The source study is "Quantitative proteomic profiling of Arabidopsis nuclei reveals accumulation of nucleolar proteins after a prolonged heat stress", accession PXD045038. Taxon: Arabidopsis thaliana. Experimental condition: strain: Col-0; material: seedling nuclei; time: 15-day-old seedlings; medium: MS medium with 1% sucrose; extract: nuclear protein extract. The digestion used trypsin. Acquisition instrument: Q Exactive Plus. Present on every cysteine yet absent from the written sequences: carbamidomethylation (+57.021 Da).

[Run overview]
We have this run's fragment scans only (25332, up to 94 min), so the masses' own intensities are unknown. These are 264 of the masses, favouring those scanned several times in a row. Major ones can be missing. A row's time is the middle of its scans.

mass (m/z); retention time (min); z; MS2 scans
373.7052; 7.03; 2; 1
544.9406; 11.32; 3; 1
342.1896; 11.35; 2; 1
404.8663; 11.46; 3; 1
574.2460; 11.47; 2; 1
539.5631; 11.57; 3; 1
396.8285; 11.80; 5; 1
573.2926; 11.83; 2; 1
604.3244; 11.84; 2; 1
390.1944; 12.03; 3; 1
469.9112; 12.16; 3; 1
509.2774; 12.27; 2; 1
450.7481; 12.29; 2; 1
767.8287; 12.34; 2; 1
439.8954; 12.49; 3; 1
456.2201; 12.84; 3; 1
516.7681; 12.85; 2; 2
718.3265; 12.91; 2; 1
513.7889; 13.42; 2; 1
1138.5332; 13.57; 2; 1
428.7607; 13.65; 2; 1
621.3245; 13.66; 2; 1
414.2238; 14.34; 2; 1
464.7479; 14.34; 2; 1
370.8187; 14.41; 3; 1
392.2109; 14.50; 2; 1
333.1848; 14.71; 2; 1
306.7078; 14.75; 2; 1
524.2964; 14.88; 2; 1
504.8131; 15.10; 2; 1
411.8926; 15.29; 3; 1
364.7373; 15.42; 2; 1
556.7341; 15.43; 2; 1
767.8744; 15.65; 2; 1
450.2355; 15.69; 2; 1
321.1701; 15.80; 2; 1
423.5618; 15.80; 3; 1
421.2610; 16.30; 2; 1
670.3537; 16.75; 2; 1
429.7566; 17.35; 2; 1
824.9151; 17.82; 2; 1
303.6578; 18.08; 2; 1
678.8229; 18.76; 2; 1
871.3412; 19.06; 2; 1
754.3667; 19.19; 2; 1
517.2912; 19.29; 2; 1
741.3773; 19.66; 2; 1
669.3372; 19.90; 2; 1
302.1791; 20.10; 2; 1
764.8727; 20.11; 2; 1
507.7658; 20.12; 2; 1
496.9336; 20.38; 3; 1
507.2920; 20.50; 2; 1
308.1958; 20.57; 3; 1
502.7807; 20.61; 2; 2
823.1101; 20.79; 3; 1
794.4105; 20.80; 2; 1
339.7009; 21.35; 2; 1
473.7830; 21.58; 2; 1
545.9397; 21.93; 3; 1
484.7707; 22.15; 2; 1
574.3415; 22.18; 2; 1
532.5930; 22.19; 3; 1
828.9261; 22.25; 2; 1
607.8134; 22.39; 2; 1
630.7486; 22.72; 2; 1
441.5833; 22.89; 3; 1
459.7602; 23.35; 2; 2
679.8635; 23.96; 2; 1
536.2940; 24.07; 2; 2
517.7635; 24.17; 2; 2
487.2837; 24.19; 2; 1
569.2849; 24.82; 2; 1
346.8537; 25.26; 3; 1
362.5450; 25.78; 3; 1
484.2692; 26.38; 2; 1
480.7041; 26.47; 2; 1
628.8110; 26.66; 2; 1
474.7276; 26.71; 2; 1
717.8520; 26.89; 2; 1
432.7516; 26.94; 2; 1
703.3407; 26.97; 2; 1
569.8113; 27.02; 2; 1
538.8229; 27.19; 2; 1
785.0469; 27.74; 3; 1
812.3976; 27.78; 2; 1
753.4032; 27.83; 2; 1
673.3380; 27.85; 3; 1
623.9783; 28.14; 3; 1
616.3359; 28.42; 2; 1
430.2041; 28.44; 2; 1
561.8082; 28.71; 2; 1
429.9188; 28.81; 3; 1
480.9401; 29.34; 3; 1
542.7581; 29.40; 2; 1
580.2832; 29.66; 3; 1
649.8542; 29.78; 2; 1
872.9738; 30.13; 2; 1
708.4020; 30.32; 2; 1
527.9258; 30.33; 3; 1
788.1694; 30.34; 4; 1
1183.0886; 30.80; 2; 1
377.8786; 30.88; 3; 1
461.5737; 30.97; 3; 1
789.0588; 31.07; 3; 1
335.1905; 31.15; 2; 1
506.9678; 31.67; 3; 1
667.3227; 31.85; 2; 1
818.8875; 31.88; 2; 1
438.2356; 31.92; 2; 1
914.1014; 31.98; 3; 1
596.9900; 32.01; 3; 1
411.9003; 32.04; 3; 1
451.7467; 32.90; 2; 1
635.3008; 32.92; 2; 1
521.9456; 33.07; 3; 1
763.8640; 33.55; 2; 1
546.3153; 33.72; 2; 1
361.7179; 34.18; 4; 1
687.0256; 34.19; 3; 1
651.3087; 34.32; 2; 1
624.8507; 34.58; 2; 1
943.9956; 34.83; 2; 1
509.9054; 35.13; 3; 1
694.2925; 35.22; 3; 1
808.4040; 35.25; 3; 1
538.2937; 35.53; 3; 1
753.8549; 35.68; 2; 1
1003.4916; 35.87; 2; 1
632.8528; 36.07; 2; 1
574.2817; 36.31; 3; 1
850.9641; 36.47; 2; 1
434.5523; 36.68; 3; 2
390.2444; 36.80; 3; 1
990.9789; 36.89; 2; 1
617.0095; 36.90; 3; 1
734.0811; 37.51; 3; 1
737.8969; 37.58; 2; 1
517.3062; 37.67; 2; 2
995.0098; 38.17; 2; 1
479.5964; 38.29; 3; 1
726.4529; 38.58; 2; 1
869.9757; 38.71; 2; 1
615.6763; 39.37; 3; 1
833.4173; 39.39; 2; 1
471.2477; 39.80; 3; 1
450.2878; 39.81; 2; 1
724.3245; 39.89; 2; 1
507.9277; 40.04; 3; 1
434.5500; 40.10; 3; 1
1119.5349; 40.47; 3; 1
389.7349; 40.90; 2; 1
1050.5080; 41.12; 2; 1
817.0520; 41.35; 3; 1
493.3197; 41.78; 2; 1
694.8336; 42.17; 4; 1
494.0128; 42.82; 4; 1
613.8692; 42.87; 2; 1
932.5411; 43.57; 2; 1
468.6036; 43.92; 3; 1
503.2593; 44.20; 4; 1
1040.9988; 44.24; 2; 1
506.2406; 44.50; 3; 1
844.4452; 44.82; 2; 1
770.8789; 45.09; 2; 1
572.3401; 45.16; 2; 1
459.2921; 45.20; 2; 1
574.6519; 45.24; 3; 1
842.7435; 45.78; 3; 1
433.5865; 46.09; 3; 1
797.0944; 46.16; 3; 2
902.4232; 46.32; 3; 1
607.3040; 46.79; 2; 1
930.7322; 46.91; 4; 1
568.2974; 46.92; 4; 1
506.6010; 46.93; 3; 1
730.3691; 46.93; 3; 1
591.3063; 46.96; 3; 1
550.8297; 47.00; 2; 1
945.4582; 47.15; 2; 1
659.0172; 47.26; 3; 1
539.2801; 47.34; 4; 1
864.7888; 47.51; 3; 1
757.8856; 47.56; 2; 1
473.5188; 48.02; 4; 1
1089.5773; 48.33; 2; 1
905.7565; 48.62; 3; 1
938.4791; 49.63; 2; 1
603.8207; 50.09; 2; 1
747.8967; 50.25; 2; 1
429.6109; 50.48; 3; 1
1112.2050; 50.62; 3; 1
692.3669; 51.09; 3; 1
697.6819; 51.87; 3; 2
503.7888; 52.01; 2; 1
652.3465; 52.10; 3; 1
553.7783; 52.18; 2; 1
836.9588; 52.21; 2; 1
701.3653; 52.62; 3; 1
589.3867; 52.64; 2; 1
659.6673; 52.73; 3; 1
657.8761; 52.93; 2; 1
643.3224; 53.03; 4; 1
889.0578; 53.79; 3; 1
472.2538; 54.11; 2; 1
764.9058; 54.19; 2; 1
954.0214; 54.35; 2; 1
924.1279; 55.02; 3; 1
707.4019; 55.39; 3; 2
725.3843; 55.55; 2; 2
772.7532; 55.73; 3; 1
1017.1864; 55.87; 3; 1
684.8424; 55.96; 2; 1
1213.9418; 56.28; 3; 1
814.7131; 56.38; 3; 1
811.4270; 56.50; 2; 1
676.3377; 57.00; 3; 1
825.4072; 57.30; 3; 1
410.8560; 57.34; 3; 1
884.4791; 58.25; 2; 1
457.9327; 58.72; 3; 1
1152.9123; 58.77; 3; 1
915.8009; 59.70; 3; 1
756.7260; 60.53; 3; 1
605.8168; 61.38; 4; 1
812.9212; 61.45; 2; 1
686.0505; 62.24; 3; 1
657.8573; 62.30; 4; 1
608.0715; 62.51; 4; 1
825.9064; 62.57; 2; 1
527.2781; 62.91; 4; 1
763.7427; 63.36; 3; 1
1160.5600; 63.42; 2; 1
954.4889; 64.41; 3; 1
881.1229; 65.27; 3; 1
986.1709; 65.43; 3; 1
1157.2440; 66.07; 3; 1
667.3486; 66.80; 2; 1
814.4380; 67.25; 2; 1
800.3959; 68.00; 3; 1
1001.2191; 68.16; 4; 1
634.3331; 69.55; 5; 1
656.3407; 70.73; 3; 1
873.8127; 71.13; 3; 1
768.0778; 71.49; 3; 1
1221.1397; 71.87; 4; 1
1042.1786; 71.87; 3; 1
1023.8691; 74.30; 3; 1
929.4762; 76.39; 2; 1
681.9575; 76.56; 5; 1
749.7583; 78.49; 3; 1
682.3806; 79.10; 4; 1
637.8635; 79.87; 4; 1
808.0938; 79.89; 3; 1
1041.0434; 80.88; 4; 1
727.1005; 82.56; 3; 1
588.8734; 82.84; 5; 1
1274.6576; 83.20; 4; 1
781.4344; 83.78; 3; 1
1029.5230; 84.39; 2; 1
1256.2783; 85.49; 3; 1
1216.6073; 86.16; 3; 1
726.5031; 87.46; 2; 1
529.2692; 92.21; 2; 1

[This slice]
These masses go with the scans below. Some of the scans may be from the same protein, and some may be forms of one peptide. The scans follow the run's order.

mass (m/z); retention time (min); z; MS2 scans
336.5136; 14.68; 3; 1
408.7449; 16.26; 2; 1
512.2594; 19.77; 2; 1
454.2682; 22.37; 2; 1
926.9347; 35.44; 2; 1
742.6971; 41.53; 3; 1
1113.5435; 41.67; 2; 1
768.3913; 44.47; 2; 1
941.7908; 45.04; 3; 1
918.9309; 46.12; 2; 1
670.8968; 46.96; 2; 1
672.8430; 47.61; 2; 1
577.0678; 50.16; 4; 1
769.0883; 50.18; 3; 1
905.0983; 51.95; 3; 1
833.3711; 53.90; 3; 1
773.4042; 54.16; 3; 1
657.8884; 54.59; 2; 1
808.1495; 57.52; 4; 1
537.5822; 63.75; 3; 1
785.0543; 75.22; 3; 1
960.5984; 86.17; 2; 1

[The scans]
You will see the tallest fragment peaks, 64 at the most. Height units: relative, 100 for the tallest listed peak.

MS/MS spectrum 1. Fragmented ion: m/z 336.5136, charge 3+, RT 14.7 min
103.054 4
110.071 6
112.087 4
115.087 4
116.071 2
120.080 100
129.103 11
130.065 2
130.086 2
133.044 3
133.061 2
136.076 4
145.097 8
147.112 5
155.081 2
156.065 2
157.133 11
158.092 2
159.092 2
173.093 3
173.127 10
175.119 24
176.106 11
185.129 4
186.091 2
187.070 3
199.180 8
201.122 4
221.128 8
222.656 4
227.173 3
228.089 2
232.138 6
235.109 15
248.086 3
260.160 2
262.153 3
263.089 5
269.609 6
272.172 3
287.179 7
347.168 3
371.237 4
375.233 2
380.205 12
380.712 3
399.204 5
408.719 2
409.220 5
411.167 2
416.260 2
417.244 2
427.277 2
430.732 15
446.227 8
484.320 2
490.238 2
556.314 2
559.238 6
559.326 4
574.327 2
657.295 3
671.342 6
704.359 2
Fragment annotation: 175.119 -> y1 +R, 222.656 -> y3 2+ +LR, 287.179 -> y4 2+ +E, 380.205 -> y6 2+ +AD, 430.732 -> y7 2+ +T, 158.092 -> y1-NH3, 427.277 -> y3-NH3, 556.314 -> y4-NH3, 671.342 -> y5-NH3, 221.128 -> a2, 145.097 -> internal TA-CO, 155.081 -> internal TA-H2O, 173.093 -> internal TA, 187.070 -> internal AD, 112.087 -> imm(R-NH3), 120.080 -> imm(F)
Best match: FTADELRR, 0.99
From: Elongation factor 2 (LOS1, Q9ASR1)

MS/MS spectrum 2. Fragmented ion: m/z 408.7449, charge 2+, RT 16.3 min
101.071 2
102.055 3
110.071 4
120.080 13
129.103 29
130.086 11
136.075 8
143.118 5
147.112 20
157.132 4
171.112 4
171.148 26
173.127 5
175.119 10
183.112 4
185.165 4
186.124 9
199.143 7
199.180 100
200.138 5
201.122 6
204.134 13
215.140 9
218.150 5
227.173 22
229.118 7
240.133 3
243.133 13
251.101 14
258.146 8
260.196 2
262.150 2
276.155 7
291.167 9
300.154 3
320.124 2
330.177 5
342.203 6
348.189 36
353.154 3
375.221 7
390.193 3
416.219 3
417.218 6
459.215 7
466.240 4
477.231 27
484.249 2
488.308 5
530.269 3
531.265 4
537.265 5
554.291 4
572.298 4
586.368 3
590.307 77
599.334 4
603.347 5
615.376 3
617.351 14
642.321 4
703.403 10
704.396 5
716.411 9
Fragment annotation: 147.112 -> y1 +K, 204.134 -> y2 +G, 291.167 -> y3 +S, 348.189 -> y4 +G, 477.231 -> y5 +E, 590.307 -> y6 +I, 703.403 -> y7 +I, 227.173 -> b2 +LI, 129.103 -> y1-H2O, 130.086 -> y1-NH3, 186.124 -> y2-H2O, 330.177 -> y4-H2O, 459.215 -> y5-H2O, 572.298 -> y6-H2O, 199.180 -> a2, 215.140 -> internal IE-CO, 243.133 -> internal IE, 300.154 -> internal IEG, 102.055 -> imm(E)
Best match: LIIEGSGK, 0.99
From: Stromal cell-derived factor 2-like protein (SDF2, Q93ZE8)

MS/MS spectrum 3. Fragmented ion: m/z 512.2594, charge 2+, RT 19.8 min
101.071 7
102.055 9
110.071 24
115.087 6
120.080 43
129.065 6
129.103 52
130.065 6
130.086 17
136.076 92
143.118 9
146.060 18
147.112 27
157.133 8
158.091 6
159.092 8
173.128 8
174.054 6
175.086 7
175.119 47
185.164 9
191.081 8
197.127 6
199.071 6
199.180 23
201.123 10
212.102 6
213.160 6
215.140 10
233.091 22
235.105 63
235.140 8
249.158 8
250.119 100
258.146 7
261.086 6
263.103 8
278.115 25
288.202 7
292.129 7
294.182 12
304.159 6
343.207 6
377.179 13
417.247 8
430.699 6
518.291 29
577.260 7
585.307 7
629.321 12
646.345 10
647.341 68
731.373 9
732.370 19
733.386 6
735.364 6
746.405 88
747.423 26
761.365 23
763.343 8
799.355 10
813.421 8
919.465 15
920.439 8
Fragment annotation: 175.119 -> y1 +R, 304.159 -> y2 +E, 417.247 -> y3 +L, 518.291 -> y4 +T, 647.341 -> y5 +E, 746.405 -> y6 +V, 278.115 -> b2 +NY, 377.179 -> b3 +V, 158.091 -> y1-NH3, 629.321 -> y5-H2O, 261.086 -> b2-NH3, 250.119 -> a2, 197.127 -> internal TL-H2O, 215.140 -> internal TL, 102.055 -> imm(E), 136.076 -> imm(Y)
Best match: NYVETLER, 0.99
From: Octanoyltransferase LIP2, mitochondrial (LIP2, Q9SXP7)

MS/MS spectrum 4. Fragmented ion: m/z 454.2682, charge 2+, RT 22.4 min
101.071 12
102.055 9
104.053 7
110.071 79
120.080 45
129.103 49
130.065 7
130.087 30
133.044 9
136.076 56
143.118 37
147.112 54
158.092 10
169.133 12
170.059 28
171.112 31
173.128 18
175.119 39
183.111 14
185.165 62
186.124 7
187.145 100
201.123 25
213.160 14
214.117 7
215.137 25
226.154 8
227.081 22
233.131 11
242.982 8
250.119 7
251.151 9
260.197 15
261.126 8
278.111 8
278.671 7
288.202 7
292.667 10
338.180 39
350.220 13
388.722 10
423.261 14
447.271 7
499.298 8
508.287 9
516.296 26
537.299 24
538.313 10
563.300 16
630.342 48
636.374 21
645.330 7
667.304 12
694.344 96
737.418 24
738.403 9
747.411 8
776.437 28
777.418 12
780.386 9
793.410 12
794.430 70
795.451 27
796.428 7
Fragment annotation: 147.112 -> y1 +K, 260.197 -> y2 +L, 423.261 -> y3 +Y, 537.299 -> y4 +N, 636.374 -> y5 +V, 737.418 -> y6 +T, 794.430 -> y7 +G, 171.112 -> b2 +LG, 129.103 -> y1-H2O, 130.087 -> y1-NH3, 776.437 -> y7-H2O, 777.418 -> y7-NH3, 388.722 -> y7-H2O 2+, 143.118 -> a2, 136.076 -> imm(Y)
Best match: LGTVNYLK, 0.99
From: Octanoyltransferase LIP2, mitochondrial (LIP2, Q9SXP7)

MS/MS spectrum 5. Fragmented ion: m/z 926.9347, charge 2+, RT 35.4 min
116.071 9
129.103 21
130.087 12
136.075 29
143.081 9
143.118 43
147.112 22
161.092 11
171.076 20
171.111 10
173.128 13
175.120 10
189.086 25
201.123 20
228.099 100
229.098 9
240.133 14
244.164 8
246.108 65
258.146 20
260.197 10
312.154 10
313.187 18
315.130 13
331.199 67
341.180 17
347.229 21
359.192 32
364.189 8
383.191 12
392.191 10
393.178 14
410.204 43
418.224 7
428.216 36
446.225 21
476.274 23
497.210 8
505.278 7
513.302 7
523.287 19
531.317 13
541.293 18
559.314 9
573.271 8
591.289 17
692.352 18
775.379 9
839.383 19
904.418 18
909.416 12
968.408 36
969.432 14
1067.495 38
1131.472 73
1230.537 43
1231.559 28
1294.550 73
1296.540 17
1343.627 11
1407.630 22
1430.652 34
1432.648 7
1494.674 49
Fragment annotation: 147.112 -> y1 +K, 260.197 -> y2 +L, 347.229 -> y3 +S, 476.274 -> y4 +E, 591.289 -> y5 +D, 692.352 -> y6 +T, 839.383 -> y7 +M(ox), 968.408 -> y8 +E, 1131.472 -> y9 +Y, 1294.550 -> y10 +Y, 1407.630 -> y11 +L, 1494.674 -> y12 +S, 189.086 -> b2 +ST, 246.108 -> b3 +G, 359.192 -> b4 +I, 446.225 -> b5 +S, 559.314 -> b6 +L, 129.103 -> y1-H2O, 130.087 -> y1-NH3, 775.379 -> y7-CH4SO, 1067.495 -> y9-CH4SO, 1343.627 -> y11-CH4SO, 171.076 -> b2-H2O, 228.099 -> b3-H2O, 341.180 -> b4-H2O, 428.216 -> b5-H2O, 541.293 -> b6-H2O, 161.092 -> a2, 331.199 -> a4, 531.317 -> a6, 143.118 -> internal GI-CO, 171.111 -> internal GI, 173.128 -> internal IS-CO, 201.123 -> internal IS, 240.133 -> internal GIS-H2O, 258.146 -> internal GIS, 364.189 -> internal SLY, 136.075 -> imm(Y)
Best match: STGISLYYEM(ox)TDESLK, 0.99
From: Elongation factor 2 (LOS1, Q9ASR1)

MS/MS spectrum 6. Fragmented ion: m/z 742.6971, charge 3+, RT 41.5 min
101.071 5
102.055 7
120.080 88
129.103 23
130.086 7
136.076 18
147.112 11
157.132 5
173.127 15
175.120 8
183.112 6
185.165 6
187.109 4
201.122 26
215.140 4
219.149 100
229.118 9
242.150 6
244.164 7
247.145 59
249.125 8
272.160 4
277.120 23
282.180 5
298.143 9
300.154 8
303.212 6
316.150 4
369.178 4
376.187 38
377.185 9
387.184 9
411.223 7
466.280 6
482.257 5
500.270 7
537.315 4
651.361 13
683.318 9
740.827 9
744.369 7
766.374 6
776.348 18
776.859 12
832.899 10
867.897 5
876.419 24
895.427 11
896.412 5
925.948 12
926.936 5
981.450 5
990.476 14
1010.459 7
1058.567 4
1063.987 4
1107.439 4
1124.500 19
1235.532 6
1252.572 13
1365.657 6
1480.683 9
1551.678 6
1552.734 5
Fragment annotation: 147.112 -> y1 +K, 303.212 -> y2 +R, 466.280 -> y3 +Y, 537.315 -> y4 +A, 651.361 -> y5 +N, 766.374 -> y6 +D, 895.427 -> y7 +E, 1010.459 -> y8 +D, 1124.500 -> y9 +N, 1252.572 -> y10 +Q, 1365.657 -> y11 +L, 683.318 -> y11 2+, 1480.683 -> y12 +D, 740.827 -> y12 2+, 1551.678 -> y13 +A, 776.348 -> y13 2+, 832.899 -> y14 2+ +L, 876.419 -> y15 2+ +S, 925.948 -> y16 2+ +V, 990.476 -> y17 2+ +E, 1063.987 -> y18 2+ +F, 247.145 -> b2 +VF, 376.187 -> b3 +E, 129.103 -> y1-H2O, 130.086 -> y1-NH3, 1235.532 -> y10-NH3, 867.897 -> y15-NH3 2+, 981.450 -> y17-H2O 2+, 219.149 -> a2, 173.127 -> internal SL-CO, 183.112 -> internal SL-H2O, 187.109 -> internal VS, 201.122 -> internal SL, 229.118 -> internal EV, 242.150 -> internal LQ, 249.125 -> internal FE-CO, 272.160 -> internal SLA, 277.120 -> internal FE, 300.154 -> internal LAD, 316.150 -> internal EVS, 387.184 -> internal SLAD, 101.071 -> imm(Q), 102.055 -> imm(E), 120.080 -> imm(F), 136.076 -> imm(Y)
Best match: VFEVSLADLQNDEDNAYRK, 0.99
From: Small ribosomal subunit protein eS1y (RPS3AB, Q42262)

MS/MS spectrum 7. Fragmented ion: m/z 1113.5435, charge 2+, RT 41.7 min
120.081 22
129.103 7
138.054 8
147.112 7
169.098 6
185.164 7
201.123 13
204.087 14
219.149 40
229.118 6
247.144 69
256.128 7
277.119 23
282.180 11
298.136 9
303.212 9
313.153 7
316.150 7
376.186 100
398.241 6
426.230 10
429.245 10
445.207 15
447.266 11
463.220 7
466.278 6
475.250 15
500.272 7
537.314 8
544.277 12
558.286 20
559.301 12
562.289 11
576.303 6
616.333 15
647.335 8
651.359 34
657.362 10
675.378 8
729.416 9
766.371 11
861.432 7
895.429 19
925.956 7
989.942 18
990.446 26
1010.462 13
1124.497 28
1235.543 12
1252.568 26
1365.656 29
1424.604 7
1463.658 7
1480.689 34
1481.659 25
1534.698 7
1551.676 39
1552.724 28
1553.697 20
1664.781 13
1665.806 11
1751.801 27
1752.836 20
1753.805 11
The same neutral mass as scan 6, in a different charge state and at about the same time. Shared peaks include scan 6's y7, y8, y9, y10, y11, y12, y13 and y16 2+.
Fragment annotation: 147.112 -> y1 +K, 303.212 -> y2 +R, 466.278 -> y3 +Y, 537.314 -> y4 +A, 651.359 -> y5 +N, 766.371 -> y6 +D, 895.429 -> y7 +E, 1010.462 -> y8 +D, 1124.497 -> y9 +N, 1252.568 -> y10 +Q, 1365.656 -> y11 +L, 1480.689 -> y12 +D, 1551.676 -> y13 +A, 1664.781 -> y14 +L, 1751.801 -> y15 +S, 925.956 -> y16 2+ +V, 247.144 -> b2 +VF, 376.186 -> b3 +E, 475.250 -> b4 +V, 562.289 -> b5 +S, 675.378 -> b6 +L, 861.432 -> b8 +AD, 129.103 -> y1-H2O, 1235.543 -> y10-NH3, 1463.658 -> y12-NH3, 1534.698 -> y13-NH3, 544.277 -> b5-H2O, 657.362 -> b6-H2O, 219.149 -> a2, 201.123 -> internal SL, 229.118 -> internal EV, 277.119 -> internal FE, 316.150 -> internal EVS, 463.220 -> internal FEVS, 120.081 -> imm(F)
Best match: VFEVSLADLQNDEDNAYRK, 0.99
From: Small ribosomal subunit protein eS1y (RPS3AB, Q42262)

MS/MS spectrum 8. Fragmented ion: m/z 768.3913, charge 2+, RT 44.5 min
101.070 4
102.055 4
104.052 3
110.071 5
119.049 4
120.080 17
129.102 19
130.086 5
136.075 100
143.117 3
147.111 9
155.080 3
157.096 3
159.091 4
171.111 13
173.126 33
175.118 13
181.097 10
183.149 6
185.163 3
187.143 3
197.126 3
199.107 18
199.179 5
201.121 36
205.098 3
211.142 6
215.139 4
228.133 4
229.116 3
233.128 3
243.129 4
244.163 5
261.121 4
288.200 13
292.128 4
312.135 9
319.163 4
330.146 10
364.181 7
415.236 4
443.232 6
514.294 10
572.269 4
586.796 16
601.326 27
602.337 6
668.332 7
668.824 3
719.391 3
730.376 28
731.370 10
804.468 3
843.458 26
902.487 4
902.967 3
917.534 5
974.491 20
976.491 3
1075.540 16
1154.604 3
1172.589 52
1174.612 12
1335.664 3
Fragment annotation: 175.118 -> y1 +R, 288.200 -> y2 +L, 514.294 -> y4 +PE, 601.326 -> y5 +S, 730.376 -> y6 +E, 843.458 -> y7 +L, 974.491 -> y8 +M, 1075.540 -> y9 +T, 1172.589 -> y10 +P, 586.796 -> y10 2+, 1335.664 -> y11 +Y, 668.332 -> y11 2+, 201.121 -> b2 +SL, 364.181 -> b3 +Y, 1154.604 -> y10-H2O, 443.232 -> b4-H2O, 173.126 -> a2, 171.111 -> internal PT-CO, 181.097 -> internal PT-H2O, 199.107 -> internal PT, 233.128 -> internal YP-CO, 261.121 -> internal YP, 312.135 -> internal PTM-H2O, 330.146 -> internal PTM, 572.269 -> internal PTMLE, 102.055 -> imm(E), 104.052 -> imm(M), 136.075 -> imm(Y)
Best match: SLYPTMLESPELR, 0.99
From: Protein LIFEGUARD 4 (LFG4, Q9SA63)

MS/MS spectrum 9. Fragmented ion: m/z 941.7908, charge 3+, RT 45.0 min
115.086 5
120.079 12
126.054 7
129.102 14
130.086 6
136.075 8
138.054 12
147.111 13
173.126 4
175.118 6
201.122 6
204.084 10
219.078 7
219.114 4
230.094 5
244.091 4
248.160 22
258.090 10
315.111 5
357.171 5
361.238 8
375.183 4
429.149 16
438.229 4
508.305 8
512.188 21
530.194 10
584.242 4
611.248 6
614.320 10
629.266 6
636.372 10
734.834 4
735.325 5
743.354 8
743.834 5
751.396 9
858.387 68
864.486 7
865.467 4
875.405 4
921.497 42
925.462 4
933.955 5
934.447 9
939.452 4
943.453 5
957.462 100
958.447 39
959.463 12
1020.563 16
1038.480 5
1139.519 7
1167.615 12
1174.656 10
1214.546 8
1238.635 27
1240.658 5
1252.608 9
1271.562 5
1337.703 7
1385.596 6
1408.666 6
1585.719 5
Fragment annotation: 147.111 -> y1 +K, 248.160 -> y2 +T, 361.238 -> y3 +I, 508.305 -> y4 +F, 636.372 -> y5 +Q, 751.396 -> y6 +D, 864.486 -> y7 +L, 921.497 -> y8 +G, 1020.563 -> y9 +V, 1167.615 -> y10 +M(ox), 1238.635 -> y11 +A, 1337.703 -> y12 +V, 933.955 -> y17 2+, 614.320 -> b5, 743.354 -> b6 +E, 858.387 -> b7 +D, 957.462 -> b8 +V, 1214.546 -> b10 +PC, 1271.562 -> b11 +G, 1385.596 -> b12 +N, 743.834 -> b13 2+ +T, 1585.719 -> b14 +V, 129.102 -> y1-H2O, 130.086 -> y1-NH3, 925.462 -> y17-NH3 2+, 939.452 -> b8-H2O, 734.834 -> b13-H2O 2+, 735.325 -> b13-NH3 2+, 173.126 -> internal TV-CO, 201.122 -> internal TV, 219.078 -> internal AM(ox), 230.094 -> internal PC-CO, 244.091 -> internal DQ, 258.090 -> internal PC, 315.111 -> internal PCG, 429.149 -> internal PCGN, 629.266 -> internal PCGNTV, 120.079 -> imm(F)
Best match: RQETVEDVPCGNTVAM(ox)VGLDQFITK, 0.99
From: Elongation factor 2 (LOS1, Q9ASR1)

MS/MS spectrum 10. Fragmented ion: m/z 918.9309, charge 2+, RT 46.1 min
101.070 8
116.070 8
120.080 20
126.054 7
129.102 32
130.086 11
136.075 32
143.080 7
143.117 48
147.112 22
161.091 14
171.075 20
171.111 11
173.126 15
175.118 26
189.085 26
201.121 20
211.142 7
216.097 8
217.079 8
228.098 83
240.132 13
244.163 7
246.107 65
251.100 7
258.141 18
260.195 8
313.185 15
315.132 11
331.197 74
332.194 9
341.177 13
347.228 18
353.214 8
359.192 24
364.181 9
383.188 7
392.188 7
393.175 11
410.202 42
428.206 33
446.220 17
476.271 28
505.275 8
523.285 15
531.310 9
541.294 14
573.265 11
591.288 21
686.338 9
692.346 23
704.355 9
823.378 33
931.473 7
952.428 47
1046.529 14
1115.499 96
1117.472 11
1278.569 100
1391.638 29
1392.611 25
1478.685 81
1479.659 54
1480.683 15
Against scan 5, this peptide measures about 16.01 Da lighter. Recurring here: scan 5's b4, b5, y1, y2, y3, y4, y5 and y6. Shifted by that mass: scan 5's y7 to 823.378, y10 to 1278.569, y11 to 1391.638, y12 to 1478.685.
Fragment annotation: 147.112 -> y1 +K, 260.195 -> y2 +L, 347.228 -> y3 +S, 476.271 -> y4 +E, 591.288 -> y5 +D, 692.346 -> y6 +T, 823.378 -> y7 +M, 952.428 -> y8 +E, 1115.499 -> y9 +Y, 1278.569 -> y10 +Y, 1391.638 -> y11 +L, 1478.685 -> y12 +S, 189.085 -> b2 +ST, 246.107 -> b3 +G, 359.192 -> b4 +I, 446.220 -> b5 +S, 129.102 -> y1-H2O, 130.086 -> y1-NH3, 171.075 -> b2-H2O, 228.098 -> b3-H2O, 341.177 -> b4-H2O, 428.206 -> b5-H2O, 541.294 -> b6-H2O, 704.355 -> b7-H2O, 161.091 -> a2, 331.197 -> a4, 143.117 -> internal GI-CO, 171.111 -> internal GI, 173.126 -> internal IS-CO, 201.121 -> internal IS, 217.079 -> internal TD, 136.075 -> imm(Y)
Best match: STGISLYYEMTDESLK, 0.99
From: Elongation factor 2 (LOS1, Q9ASR1)

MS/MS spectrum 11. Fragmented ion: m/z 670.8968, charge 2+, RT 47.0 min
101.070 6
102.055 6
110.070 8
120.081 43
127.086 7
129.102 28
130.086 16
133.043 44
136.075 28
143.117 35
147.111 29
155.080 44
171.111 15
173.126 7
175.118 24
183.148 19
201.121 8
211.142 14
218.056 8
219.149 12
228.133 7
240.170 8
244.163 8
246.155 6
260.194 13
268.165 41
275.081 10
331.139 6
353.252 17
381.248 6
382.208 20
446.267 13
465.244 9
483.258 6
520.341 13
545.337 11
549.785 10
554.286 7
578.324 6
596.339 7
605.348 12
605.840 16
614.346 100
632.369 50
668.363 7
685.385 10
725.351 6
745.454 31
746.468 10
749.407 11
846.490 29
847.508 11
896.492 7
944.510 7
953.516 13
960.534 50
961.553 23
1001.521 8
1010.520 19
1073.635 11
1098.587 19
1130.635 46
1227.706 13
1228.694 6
Fragment annotation: 175.118 -> y1 +R, 246.155 -> y2 +A, 446.267 -> y4 +SL, 545.337 -> y5 +V, 632.369 -> y6 +S, 745.454 -> y7 +L, 846.490 -> y8 +T, 960.534 -> y9 +N, 1073.635 -> y10 +L, 1130.635 -> y11 +G, 1227.706 -> y12 +P, 614.346 -> y12 2+, 211.142 -> b2 +IP, 268.165 -> b3 +G, 381.248 -> b4 +L, 596.339 -> b6 +NT, 605.348 -> y12-H2O 2+, 605.840 -> y12-NH3 2+, 578.324 -> b6-H2O, 183.148 -> a2, 240.170 -> a3, 353.252 -> a4, 127.086 -> internal PG-CO, 143.117 -> internal GL-CO, 155.080 -> internal PG, 171.111 -> internal GL, 173.126 -> internal LS-CO, 201.121 -> internal LS, 228.133 -> internal LN, 382.208 -> internal PGLN
Best match: IPGLNTLSVSLAR, 0.99
From: Germin-like protein subfamily 2 member 2 (At1g02335, Q9FZ27)

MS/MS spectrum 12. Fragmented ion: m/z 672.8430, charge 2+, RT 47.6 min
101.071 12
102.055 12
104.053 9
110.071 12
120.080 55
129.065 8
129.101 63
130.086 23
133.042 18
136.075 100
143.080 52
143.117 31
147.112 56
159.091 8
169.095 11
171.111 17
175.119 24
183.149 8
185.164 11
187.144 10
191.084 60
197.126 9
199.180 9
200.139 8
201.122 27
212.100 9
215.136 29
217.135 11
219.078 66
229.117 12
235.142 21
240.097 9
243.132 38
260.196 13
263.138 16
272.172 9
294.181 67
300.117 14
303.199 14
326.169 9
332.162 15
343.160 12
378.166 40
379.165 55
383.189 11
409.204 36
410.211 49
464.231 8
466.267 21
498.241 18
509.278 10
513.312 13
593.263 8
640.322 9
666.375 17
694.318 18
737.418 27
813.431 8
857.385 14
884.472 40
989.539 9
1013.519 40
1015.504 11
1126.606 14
Fragment annotation: 147.112 -> y1 +K, 303.199 -> y3 +GV, 466.267 -> y4 +Y, 666.375 -> y6 +SI, 737.418 -> y7 +A, 884.472 -> y8 +F, 1013.519 -> y9 +E, 1126.606 -> y10 +I, 219.078 -> b2 +SM, 332.162 -> b3 +I, 129.101 -> y1-H2O, 130.086 -> y1-NH3, 191.084 -> a2, 102.055 -> imm(E), 104.053 -> imm(M), 120.080 -> imm(F), 136.075 -> imm(Y)
Best match: SMIEFASIYGVK, 0.90
From: Octanoyltransferase LIP2, mitochondrial (LIP2, Q9SXP7)

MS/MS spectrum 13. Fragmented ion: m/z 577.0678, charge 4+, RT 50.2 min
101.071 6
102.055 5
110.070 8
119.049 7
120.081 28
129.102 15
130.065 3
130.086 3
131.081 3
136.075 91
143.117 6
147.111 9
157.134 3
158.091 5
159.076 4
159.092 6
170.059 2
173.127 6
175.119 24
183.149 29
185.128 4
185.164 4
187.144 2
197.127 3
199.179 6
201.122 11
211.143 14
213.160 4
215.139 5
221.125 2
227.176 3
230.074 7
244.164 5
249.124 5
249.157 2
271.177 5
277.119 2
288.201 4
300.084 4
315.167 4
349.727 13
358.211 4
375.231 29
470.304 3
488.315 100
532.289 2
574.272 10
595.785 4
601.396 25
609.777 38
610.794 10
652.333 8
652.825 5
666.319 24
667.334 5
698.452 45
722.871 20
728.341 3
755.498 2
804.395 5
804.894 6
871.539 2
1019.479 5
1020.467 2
Fragment annotation: 175.119 -> y1 +R, 288.201 -> y2 +L, 375.231 -> y3 +S, 488.315 -> y4 +I, 601.396 -> y5 +I, 698.452 -> y6 +P, 349.727 -> y6 2+, 230.074 -> b3 +GGD, 728.341 -> b7, 1019.479 -> b10 +GPH, 574.272 -> b11 2+ +Q, 609.777 -> b12 2+ +A, 666.319 -> b13 2+ +I, 722.871 -> b14 2+ +L, 804.395 -> b15 2+ +Y, 158.091 -> y1-NH3, 271.177 -> y2-NH3, 358.211 -> y3-NH3, 470.304 -> y4-H2O, 157.134 -> internal AI-CO, 173.127 -> internal IS-CO, 183.149 -> internal PI-CO, 185.128 -> internal AI, 187.144 -> internal IT-CO, 197.127 -> internal IT-H2O, 201.122 -> internal IS, 211.143 -> internal PI, 215.139 -> internal IT, 221.125 -> internal TF-CO, 249.124 -> internal TF, 101.071 -> imm(Q), 110.070 -> imm(H), 120.081 -> imm(F), 136.075 -> imm(Y), 804.894 -> b15 2+ M+1
Best match: GGDITFHGPHQAILYPIISLR, 0.99
From: Octanoyltransferase LIP2, mitochondrial (LIP2, Q9SXP7)

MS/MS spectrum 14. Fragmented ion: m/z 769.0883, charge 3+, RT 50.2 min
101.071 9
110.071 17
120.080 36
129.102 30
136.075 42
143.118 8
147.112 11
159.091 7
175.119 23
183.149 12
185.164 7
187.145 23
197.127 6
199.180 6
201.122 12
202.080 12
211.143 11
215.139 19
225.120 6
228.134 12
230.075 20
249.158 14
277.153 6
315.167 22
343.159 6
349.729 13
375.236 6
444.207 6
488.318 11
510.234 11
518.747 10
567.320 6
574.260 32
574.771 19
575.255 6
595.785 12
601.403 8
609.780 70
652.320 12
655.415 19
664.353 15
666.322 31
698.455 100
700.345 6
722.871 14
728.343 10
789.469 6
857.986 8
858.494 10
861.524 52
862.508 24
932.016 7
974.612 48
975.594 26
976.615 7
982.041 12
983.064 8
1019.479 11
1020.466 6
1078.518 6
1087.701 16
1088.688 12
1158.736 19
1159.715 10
Same neutral mass as scan 13, in a different charge state and at about the same time. Shared peaks include scan 13's b13 2+, b14 2+, y1, y3, y4, y5, y6 and y6 2+.
Fragment annotation: 175.119 -> y1 +R, 375.236 -> y3 +SL, 488.318 -> y4 +I, 601.403 -> y5 +I, 698.455 -> y6 +P, 349.729 -> y6 2+, 861.524 -> y7 +Y, 974.612 -> y8 +L, 1087.701 -> y9 +I, 1158.736 -> y10 +A, 789.469 -> y14 2+, 857.986 -> y15 2+ +H, 982.041 -> y17 2+ +TF, 230.075 -> b3 +GGD, 343.159 -> b4 +I, 444.207 -> b5 +T, 728.343 -> b7 +FH, 1019.479 -> b10 +GPH, 510.234 -> b10 2+, 574.260 -> b11 2+ +Q, 609.780 -> b12 2+ +A, 666.322 -> b13 2+ +I, 722.871 -> b14 2+ +L, 202.080 -> a3, 315.167 -> a4, 700.345 -> a7, 183.149 -> internal PI-CO, 187.145 -> internal IT-CO, 197.127 -> internal IT-H2O, 201.122 -> internal IS, 211.143 -> internal PI, 215.139 -> internal IT, 249.158 -> internal LY-CO, 277.153 -> internal LY, 101.071 -> imm(Q), 110.071 -> imm(H), 120.080 -> imm(F), 136.075 -> imm(Y), 858.494 -> y15 2+ M+1
Best match: GGDITFHGPHQAILYPIISLR, 0.99
From: Octanoyltransferase LIP2, mitochondrial (LIP2, Q9SXP7)

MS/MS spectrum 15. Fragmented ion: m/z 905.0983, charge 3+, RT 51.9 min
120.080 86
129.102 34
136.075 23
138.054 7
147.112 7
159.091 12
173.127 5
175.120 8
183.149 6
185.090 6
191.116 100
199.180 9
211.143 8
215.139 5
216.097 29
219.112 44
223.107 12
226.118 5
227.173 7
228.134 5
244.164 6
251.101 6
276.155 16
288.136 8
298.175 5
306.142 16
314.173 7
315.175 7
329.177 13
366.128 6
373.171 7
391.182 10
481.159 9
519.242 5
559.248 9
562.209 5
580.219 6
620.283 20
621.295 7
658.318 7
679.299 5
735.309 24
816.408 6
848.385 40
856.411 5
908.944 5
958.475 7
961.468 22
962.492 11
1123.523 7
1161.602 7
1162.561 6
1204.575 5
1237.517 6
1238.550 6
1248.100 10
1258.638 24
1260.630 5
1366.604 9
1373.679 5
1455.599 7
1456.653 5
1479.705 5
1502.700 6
Fragment annotation: 276.155 -> y2 +KE, 391.182 -> y3 +D, 519.242 -> y4 +Q, 620.283 -> y5 +T, 735.309 -> y6 +D, 848.385 -> y7 +L, 961.468 -> y8 +I, 1161.602 -> y10 +SL, 1258.638 -> y11 +P, 1373.679 -> y12 +D, 1502.700 -> y13 +E, 908.944 -> y15 2+ +WK, 958.475 -> y16 2+ +V, 1204.575 -> y20 2+, 1248.100 -> y21 2+ +S, 219.112 -> b2 +AF, 306.142 -> b3 +S, 373.171 -> y3-H2O, 288.136 -> b3-H2O, 191.116 -> a2, 185.090 -> internal PS, 199.180 -> internal LI-CO, 223.107 -> internal SY-CO, 227.173 -> internal LI, 251.101 -> internal SY, 298.175 -> internal PSL, 366.128 -> internal SYD, 559.248 -> internal WKED, 120.080 -> imm(F), 136.075 -> imm(Y), 159.091 -> imm(W)
Best match: AFSYDDVVWKEDPSLILDTQDKE, 0.99
From: Octanoyltransferase LIP2, mitochondrial (LIP2, Q9SXP7)

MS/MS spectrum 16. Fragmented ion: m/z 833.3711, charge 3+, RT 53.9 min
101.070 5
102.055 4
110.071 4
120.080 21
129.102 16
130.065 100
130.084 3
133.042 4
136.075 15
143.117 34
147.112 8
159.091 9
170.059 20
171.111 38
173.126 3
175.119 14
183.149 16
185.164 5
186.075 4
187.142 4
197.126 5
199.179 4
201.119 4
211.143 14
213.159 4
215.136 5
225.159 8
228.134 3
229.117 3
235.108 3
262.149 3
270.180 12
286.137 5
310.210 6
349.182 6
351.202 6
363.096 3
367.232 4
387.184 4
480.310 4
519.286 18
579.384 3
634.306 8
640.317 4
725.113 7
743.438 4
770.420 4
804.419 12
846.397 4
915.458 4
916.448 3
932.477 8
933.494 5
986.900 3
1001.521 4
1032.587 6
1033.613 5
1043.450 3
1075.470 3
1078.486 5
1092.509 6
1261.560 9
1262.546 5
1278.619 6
Fragment annotation: -
Best match: not identified

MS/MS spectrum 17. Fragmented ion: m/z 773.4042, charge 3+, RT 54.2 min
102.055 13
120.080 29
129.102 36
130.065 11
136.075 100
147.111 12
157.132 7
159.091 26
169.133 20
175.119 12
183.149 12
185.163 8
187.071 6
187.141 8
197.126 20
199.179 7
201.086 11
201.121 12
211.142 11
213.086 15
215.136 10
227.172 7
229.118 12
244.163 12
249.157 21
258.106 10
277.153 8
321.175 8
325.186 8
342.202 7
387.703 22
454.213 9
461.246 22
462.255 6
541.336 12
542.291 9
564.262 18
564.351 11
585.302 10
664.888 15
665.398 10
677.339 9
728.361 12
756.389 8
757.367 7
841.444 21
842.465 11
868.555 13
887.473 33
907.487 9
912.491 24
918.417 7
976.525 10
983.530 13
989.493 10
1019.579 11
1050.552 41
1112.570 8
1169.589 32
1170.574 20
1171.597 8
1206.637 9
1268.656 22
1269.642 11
Fragment annotation: 147.111 -> y1 +K, 321.175 -> y3 +SS, 564.262 -> y5 +NE, 677.339 -> y6 +L, 387.703 -> y7 2+ +P, 887.473 -> y8 +L, 1050.552 -> y9 +Y, 1206.637 -> y11 +GV, 542.291 -> b5, 728.361 -> b6 +W, 841.444 -> b7 +L, 912.491 -> b8 +A, 983.530 -> b9 +A, 1112.570 -> b10 +E, 1169.589 -> b11 +G, 585.302 -> b11 2+, 1268.656 -> b12 +V, 129.102 -> y1-H2O, 756.389 -> y7-H2O, 757.367 -> y7-NH3, 183.149 -> internal LP-CO, 187.071 -> internal AD, 201.086 -> internal AE, 211.142 -> internal LP, 249.157 -> internal YL-CO, 258.106 -> internal AEG, 277.153 -> internal YL, 325.186 -> internal PLN, 102.055 -> imm(E), 136.075 -> imm(Y), 159.091 -> imm(W)
Best match: KADNIWLAAEGVYLPLNESSK, 0.99
From: Stromal cell-derived factor 2-like protein (SDF2, Q93ZE8)

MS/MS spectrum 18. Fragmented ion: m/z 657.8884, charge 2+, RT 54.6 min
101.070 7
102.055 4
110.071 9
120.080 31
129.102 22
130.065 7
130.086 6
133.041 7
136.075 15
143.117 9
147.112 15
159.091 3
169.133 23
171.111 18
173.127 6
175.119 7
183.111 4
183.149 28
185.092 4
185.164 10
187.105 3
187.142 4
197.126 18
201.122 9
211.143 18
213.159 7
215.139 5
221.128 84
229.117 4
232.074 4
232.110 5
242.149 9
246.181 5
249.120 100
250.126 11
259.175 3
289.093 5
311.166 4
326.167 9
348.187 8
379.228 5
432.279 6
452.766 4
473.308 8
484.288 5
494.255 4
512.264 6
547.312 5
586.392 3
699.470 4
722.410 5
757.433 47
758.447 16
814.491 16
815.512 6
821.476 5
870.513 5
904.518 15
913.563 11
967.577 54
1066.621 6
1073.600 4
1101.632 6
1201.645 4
Fragment annotation: 147.112 -> y1 +K, 246.181 -> y2 +V, 432.279 -> y4 +SV, 547.312 -> y5 +D, 757.433 -> y7 +PL, 379.228 -> y7 2+, 870.513 -> y8 +L, 967.577 -> y9 +P, 484.288 -> y9 2+, 1066.621 -> y10 +V, 249.120 -> b2 +TF, 348.187 -> b3 +V, 129.102 -> y1-H2O, 130.086 -> y1-NH3, 221.128 -> a2, 169.133 -> internal VP-CO, 183.149 -> internal PL-CO, 187.105 -> internal SV, 197.126 -> internal VP, 201.122 -> internal LD-CO, 211.143 -> internal PL, 229.117 -> internal LD, 326.167 -> internal PLD, 512.264 -> internal PLDSV, 120.080 -> imm(F)
Best match: TFVPLPLDSVVK, 0.99
From: Dihydroorotate dehydrogenase (AN1_LOCUS16978, A0A654FL09)
Likely interfering peptide: LGACVDLLGGLVK/2 at m/z 657.87, with 171.111 -> b2, 242.149 -> b3, 699.470 -> y7, 814.491 -> y8, 913.563 -> y9, 1073.600 -> y10, 1201.645 -> y12

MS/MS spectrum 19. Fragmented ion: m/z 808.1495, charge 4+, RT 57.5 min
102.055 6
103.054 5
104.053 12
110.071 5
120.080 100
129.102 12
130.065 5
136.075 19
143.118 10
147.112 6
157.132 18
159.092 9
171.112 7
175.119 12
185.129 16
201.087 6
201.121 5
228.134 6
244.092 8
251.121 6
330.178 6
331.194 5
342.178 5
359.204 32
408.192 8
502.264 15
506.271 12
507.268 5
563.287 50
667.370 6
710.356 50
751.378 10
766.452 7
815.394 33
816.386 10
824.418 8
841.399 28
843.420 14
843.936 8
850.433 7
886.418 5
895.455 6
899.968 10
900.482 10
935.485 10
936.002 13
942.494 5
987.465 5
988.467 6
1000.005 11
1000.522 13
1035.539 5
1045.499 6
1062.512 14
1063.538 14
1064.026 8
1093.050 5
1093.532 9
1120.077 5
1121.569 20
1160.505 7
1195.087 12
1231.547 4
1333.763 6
Fragment annotation: 175.119 -> y1 +R, 359.204 -> y3 +PS, 506.271 -> y4 +F, 563.287 -> y5 +G, 710.356 -> y6 +F, 841.399 -> y7 +M, 988.467 -> y8 +F, 1045.499 -> y9 +G, 1160.505 -> y10 +D, 1231.547 -> y11 +A, 171.112 -> b2 +AV, 751.378 -> b7, 850.433 -> b8 +V, 1062.512 -> b10 +PD, 843.420 -> b15 2+, 899.968 -> b16 2+ +L, 935.485 -> b17 2+ +A, 1000.005 -> b18 2+ +E, 1035.539 -> b19 2+ +A, 1093.050 -> b20 2+ +D, 1121.569 -> b21 2+ +G, 1195.087 -> b22 2+ +F, 342.178 -> y3-NH3, 143.118 -> a2, 157.132 -> internal LA-CO, 185.129 -> internal LA, 201.087 -> internal AE, 244.092 -> internal ADG, 102.055 -> imm(E), 104.053 -> imm(M), 120.080 -> imm(F)
Best match: AVPRPDDVPDIRPEQLAEADGFMFGFPSR, 0.99
From: Probable NAD(P)H dehydrogenase (quinone) FQR1-like 3 (At5g58800, Q9LUX9)

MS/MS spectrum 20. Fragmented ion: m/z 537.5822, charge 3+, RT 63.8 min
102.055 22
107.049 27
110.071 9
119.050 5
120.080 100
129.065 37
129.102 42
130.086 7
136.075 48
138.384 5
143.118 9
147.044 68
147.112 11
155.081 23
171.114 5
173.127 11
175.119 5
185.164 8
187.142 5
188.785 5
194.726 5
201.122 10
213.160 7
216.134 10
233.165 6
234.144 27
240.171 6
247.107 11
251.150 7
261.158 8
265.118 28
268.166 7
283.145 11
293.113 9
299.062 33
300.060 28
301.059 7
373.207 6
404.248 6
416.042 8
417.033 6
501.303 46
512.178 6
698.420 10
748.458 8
Fragment annotation: -
Best match: not identified

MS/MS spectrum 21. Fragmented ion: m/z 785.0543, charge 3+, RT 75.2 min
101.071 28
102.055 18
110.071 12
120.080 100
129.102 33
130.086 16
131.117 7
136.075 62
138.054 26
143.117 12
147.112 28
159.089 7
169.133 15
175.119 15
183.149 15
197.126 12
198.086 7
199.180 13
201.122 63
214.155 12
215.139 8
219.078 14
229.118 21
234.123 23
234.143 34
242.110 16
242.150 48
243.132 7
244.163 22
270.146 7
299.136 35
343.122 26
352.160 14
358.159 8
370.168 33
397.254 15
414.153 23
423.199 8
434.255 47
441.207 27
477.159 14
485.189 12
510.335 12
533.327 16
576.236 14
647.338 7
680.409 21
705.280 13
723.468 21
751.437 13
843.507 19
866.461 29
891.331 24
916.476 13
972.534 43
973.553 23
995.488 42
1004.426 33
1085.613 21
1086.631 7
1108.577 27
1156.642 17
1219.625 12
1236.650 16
Fragment annotation: 147.112 -> y1 +K, 234.143 -> y2 +S, 434.255 -> y4 +SI, 533.327 -> y5 +V, 680.409 -> y6 +F, 751.437 -> y7 +A, 866.461 -> y8 +D, 995.488 -> y9 +E, 1108.577 -> y10 +L, 1236.650 -> y11 +Q, 219.078 -> b2 +AM(ox), 477.159 -> b4 +EE, 576.236 -> b5 +V, 705.280 -> b6 +E, 891.331 -> b8 +EG, 1004.426 -> b9 +L, 129.102 -> y1-H2O, 130.086 -> y1-NH3, 1219.625 -> y11-NH3, 358.159 -> internal EEV, 101.071 -> imm(Q), 102.055 -> imm(E), 120.080 -> imm(F)
Best match: AM(ox)EEVEEGLLQLEDAFVSISK, 0.99
From: Glutathione S-transferase U16 (GSTU16, Q9XIF8)

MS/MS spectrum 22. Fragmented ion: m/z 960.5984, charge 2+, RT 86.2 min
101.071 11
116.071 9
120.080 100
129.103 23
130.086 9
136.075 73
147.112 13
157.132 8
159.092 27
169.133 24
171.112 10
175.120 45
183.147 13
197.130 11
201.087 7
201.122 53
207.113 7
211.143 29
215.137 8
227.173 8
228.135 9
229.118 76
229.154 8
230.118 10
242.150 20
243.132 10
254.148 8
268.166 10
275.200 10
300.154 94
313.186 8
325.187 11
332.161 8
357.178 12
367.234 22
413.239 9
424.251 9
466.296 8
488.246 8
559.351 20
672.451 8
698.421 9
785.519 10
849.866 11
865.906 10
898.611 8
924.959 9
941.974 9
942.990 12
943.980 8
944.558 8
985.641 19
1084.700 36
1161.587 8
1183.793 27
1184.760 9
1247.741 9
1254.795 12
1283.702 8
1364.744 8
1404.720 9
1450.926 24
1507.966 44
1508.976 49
Fragment annotation: 175.120 -> y1 +R, 559.351 -> y5, 672.451 -> y6 +L, 785.519 -> y7 +L, 898.611 -> y8 +L, 985.641 -> y9 +S, 1084.700 -> y10 +V, 1183.793 -> y11 +V, 1254.795 -> y12 +A, 1450.926 -> y14 +PV, 1507.966 -> y15 +G, 229.118 -> b2 +DI, 300.154 -> b3 +A, 413.239 -> b4 +I, 201.122 -> a2, 242.150 -> internal AIG, 254.148 -> internal GPV, 268.166 -> internal IGP, 325.187 -> internal GPVA, 367.234 -> internal IGPV, 230.118 -> b2 M+1, 1508.976 -> y15 M+1
Best match: DIAIGPVAVVSLLLGTLLR, 0.99
From: Sulfate transporter 1.2 (SULTR1;2, Q9MAX3) (or a close relative)

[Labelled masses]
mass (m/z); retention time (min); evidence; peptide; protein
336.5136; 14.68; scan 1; FTADELRR; LOS1
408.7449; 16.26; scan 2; LIIEGSGK; SDF2
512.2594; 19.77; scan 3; NYVETLER; LIP2
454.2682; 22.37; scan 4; LGTVNYLK; LIP2
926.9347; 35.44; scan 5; STGISLYYEM(ox)TDESLK; LOS1
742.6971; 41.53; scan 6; VFEVSLADLQNDEDNAYRK; RPS3AB
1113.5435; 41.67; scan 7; VFEVSLADLQNDEDNAYRK; RPS3AB
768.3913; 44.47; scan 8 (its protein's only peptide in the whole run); SLYPTMLESPELR; LFG4 (rests on one peptide)
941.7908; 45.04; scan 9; RQETVEDVPCGNTVAM(ox)VGLDQFITK; LOS1
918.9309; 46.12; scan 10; STGISLYYEMTDESLK; LOS1
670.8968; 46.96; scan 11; IPGLNTLSVSLAR; At1g02335
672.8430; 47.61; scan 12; SMIEFASIYGVK; LIP2
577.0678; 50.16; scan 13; GGDITFHGPHQAILYPIISLR; LIP2
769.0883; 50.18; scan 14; GGDITFHGPHQAILYPIISLR; LIP2
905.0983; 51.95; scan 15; AFSYDDVVWKEDPSLILDTQDKE; LIP2
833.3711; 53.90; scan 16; no label; -
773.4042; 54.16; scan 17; KADNIWLAAEGVYLPLNESSK; SDF2
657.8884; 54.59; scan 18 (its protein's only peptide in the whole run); TFVPLPLDSVVK; Dihydroorotate dehydrogenase (A0A654FL09) (rests on one peptide)
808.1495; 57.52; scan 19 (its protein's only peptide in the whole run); AVPRPDDVPDIRPEQLAEADGFMFGFPSR; At5g58800 (rests on one peptide)
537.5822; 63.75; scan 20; no label; -
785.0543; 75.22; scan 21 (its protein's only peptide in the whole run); AM(ox)EEVEEGLLQLEDAFVSISK; GSTU16 (rests on one peptide)
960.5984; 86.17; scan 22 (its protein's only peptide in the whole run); DIAIGPVAVVSLLLGTLLR; SULTR1;2 (or a close relative) (rests on one peptide)

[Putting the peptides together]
- Scans 1, 5, 9 and 10: 3 peptides of Elongation factor 2 (LOS1, Q9ASR1). These scans cover residues 4-11, 72-87 and 439-463 of its 843 residues.
- Scans 2 and 17: 2 peptides of Stromal cell-derived factor 2-like protein (SDF2, Q93ZE8). These scans cover residues 148-155 and 198-218 of its 218 residues.
- Scans 3, 4, 12, 13, 14 and 15: 5 peptides of Octanoyltransferase LIP2, mitochondrial (LIP2, Q9SXP7). These scans cover residues 12-19, 80-100, 108-127 and 213-235 of its 235 residues.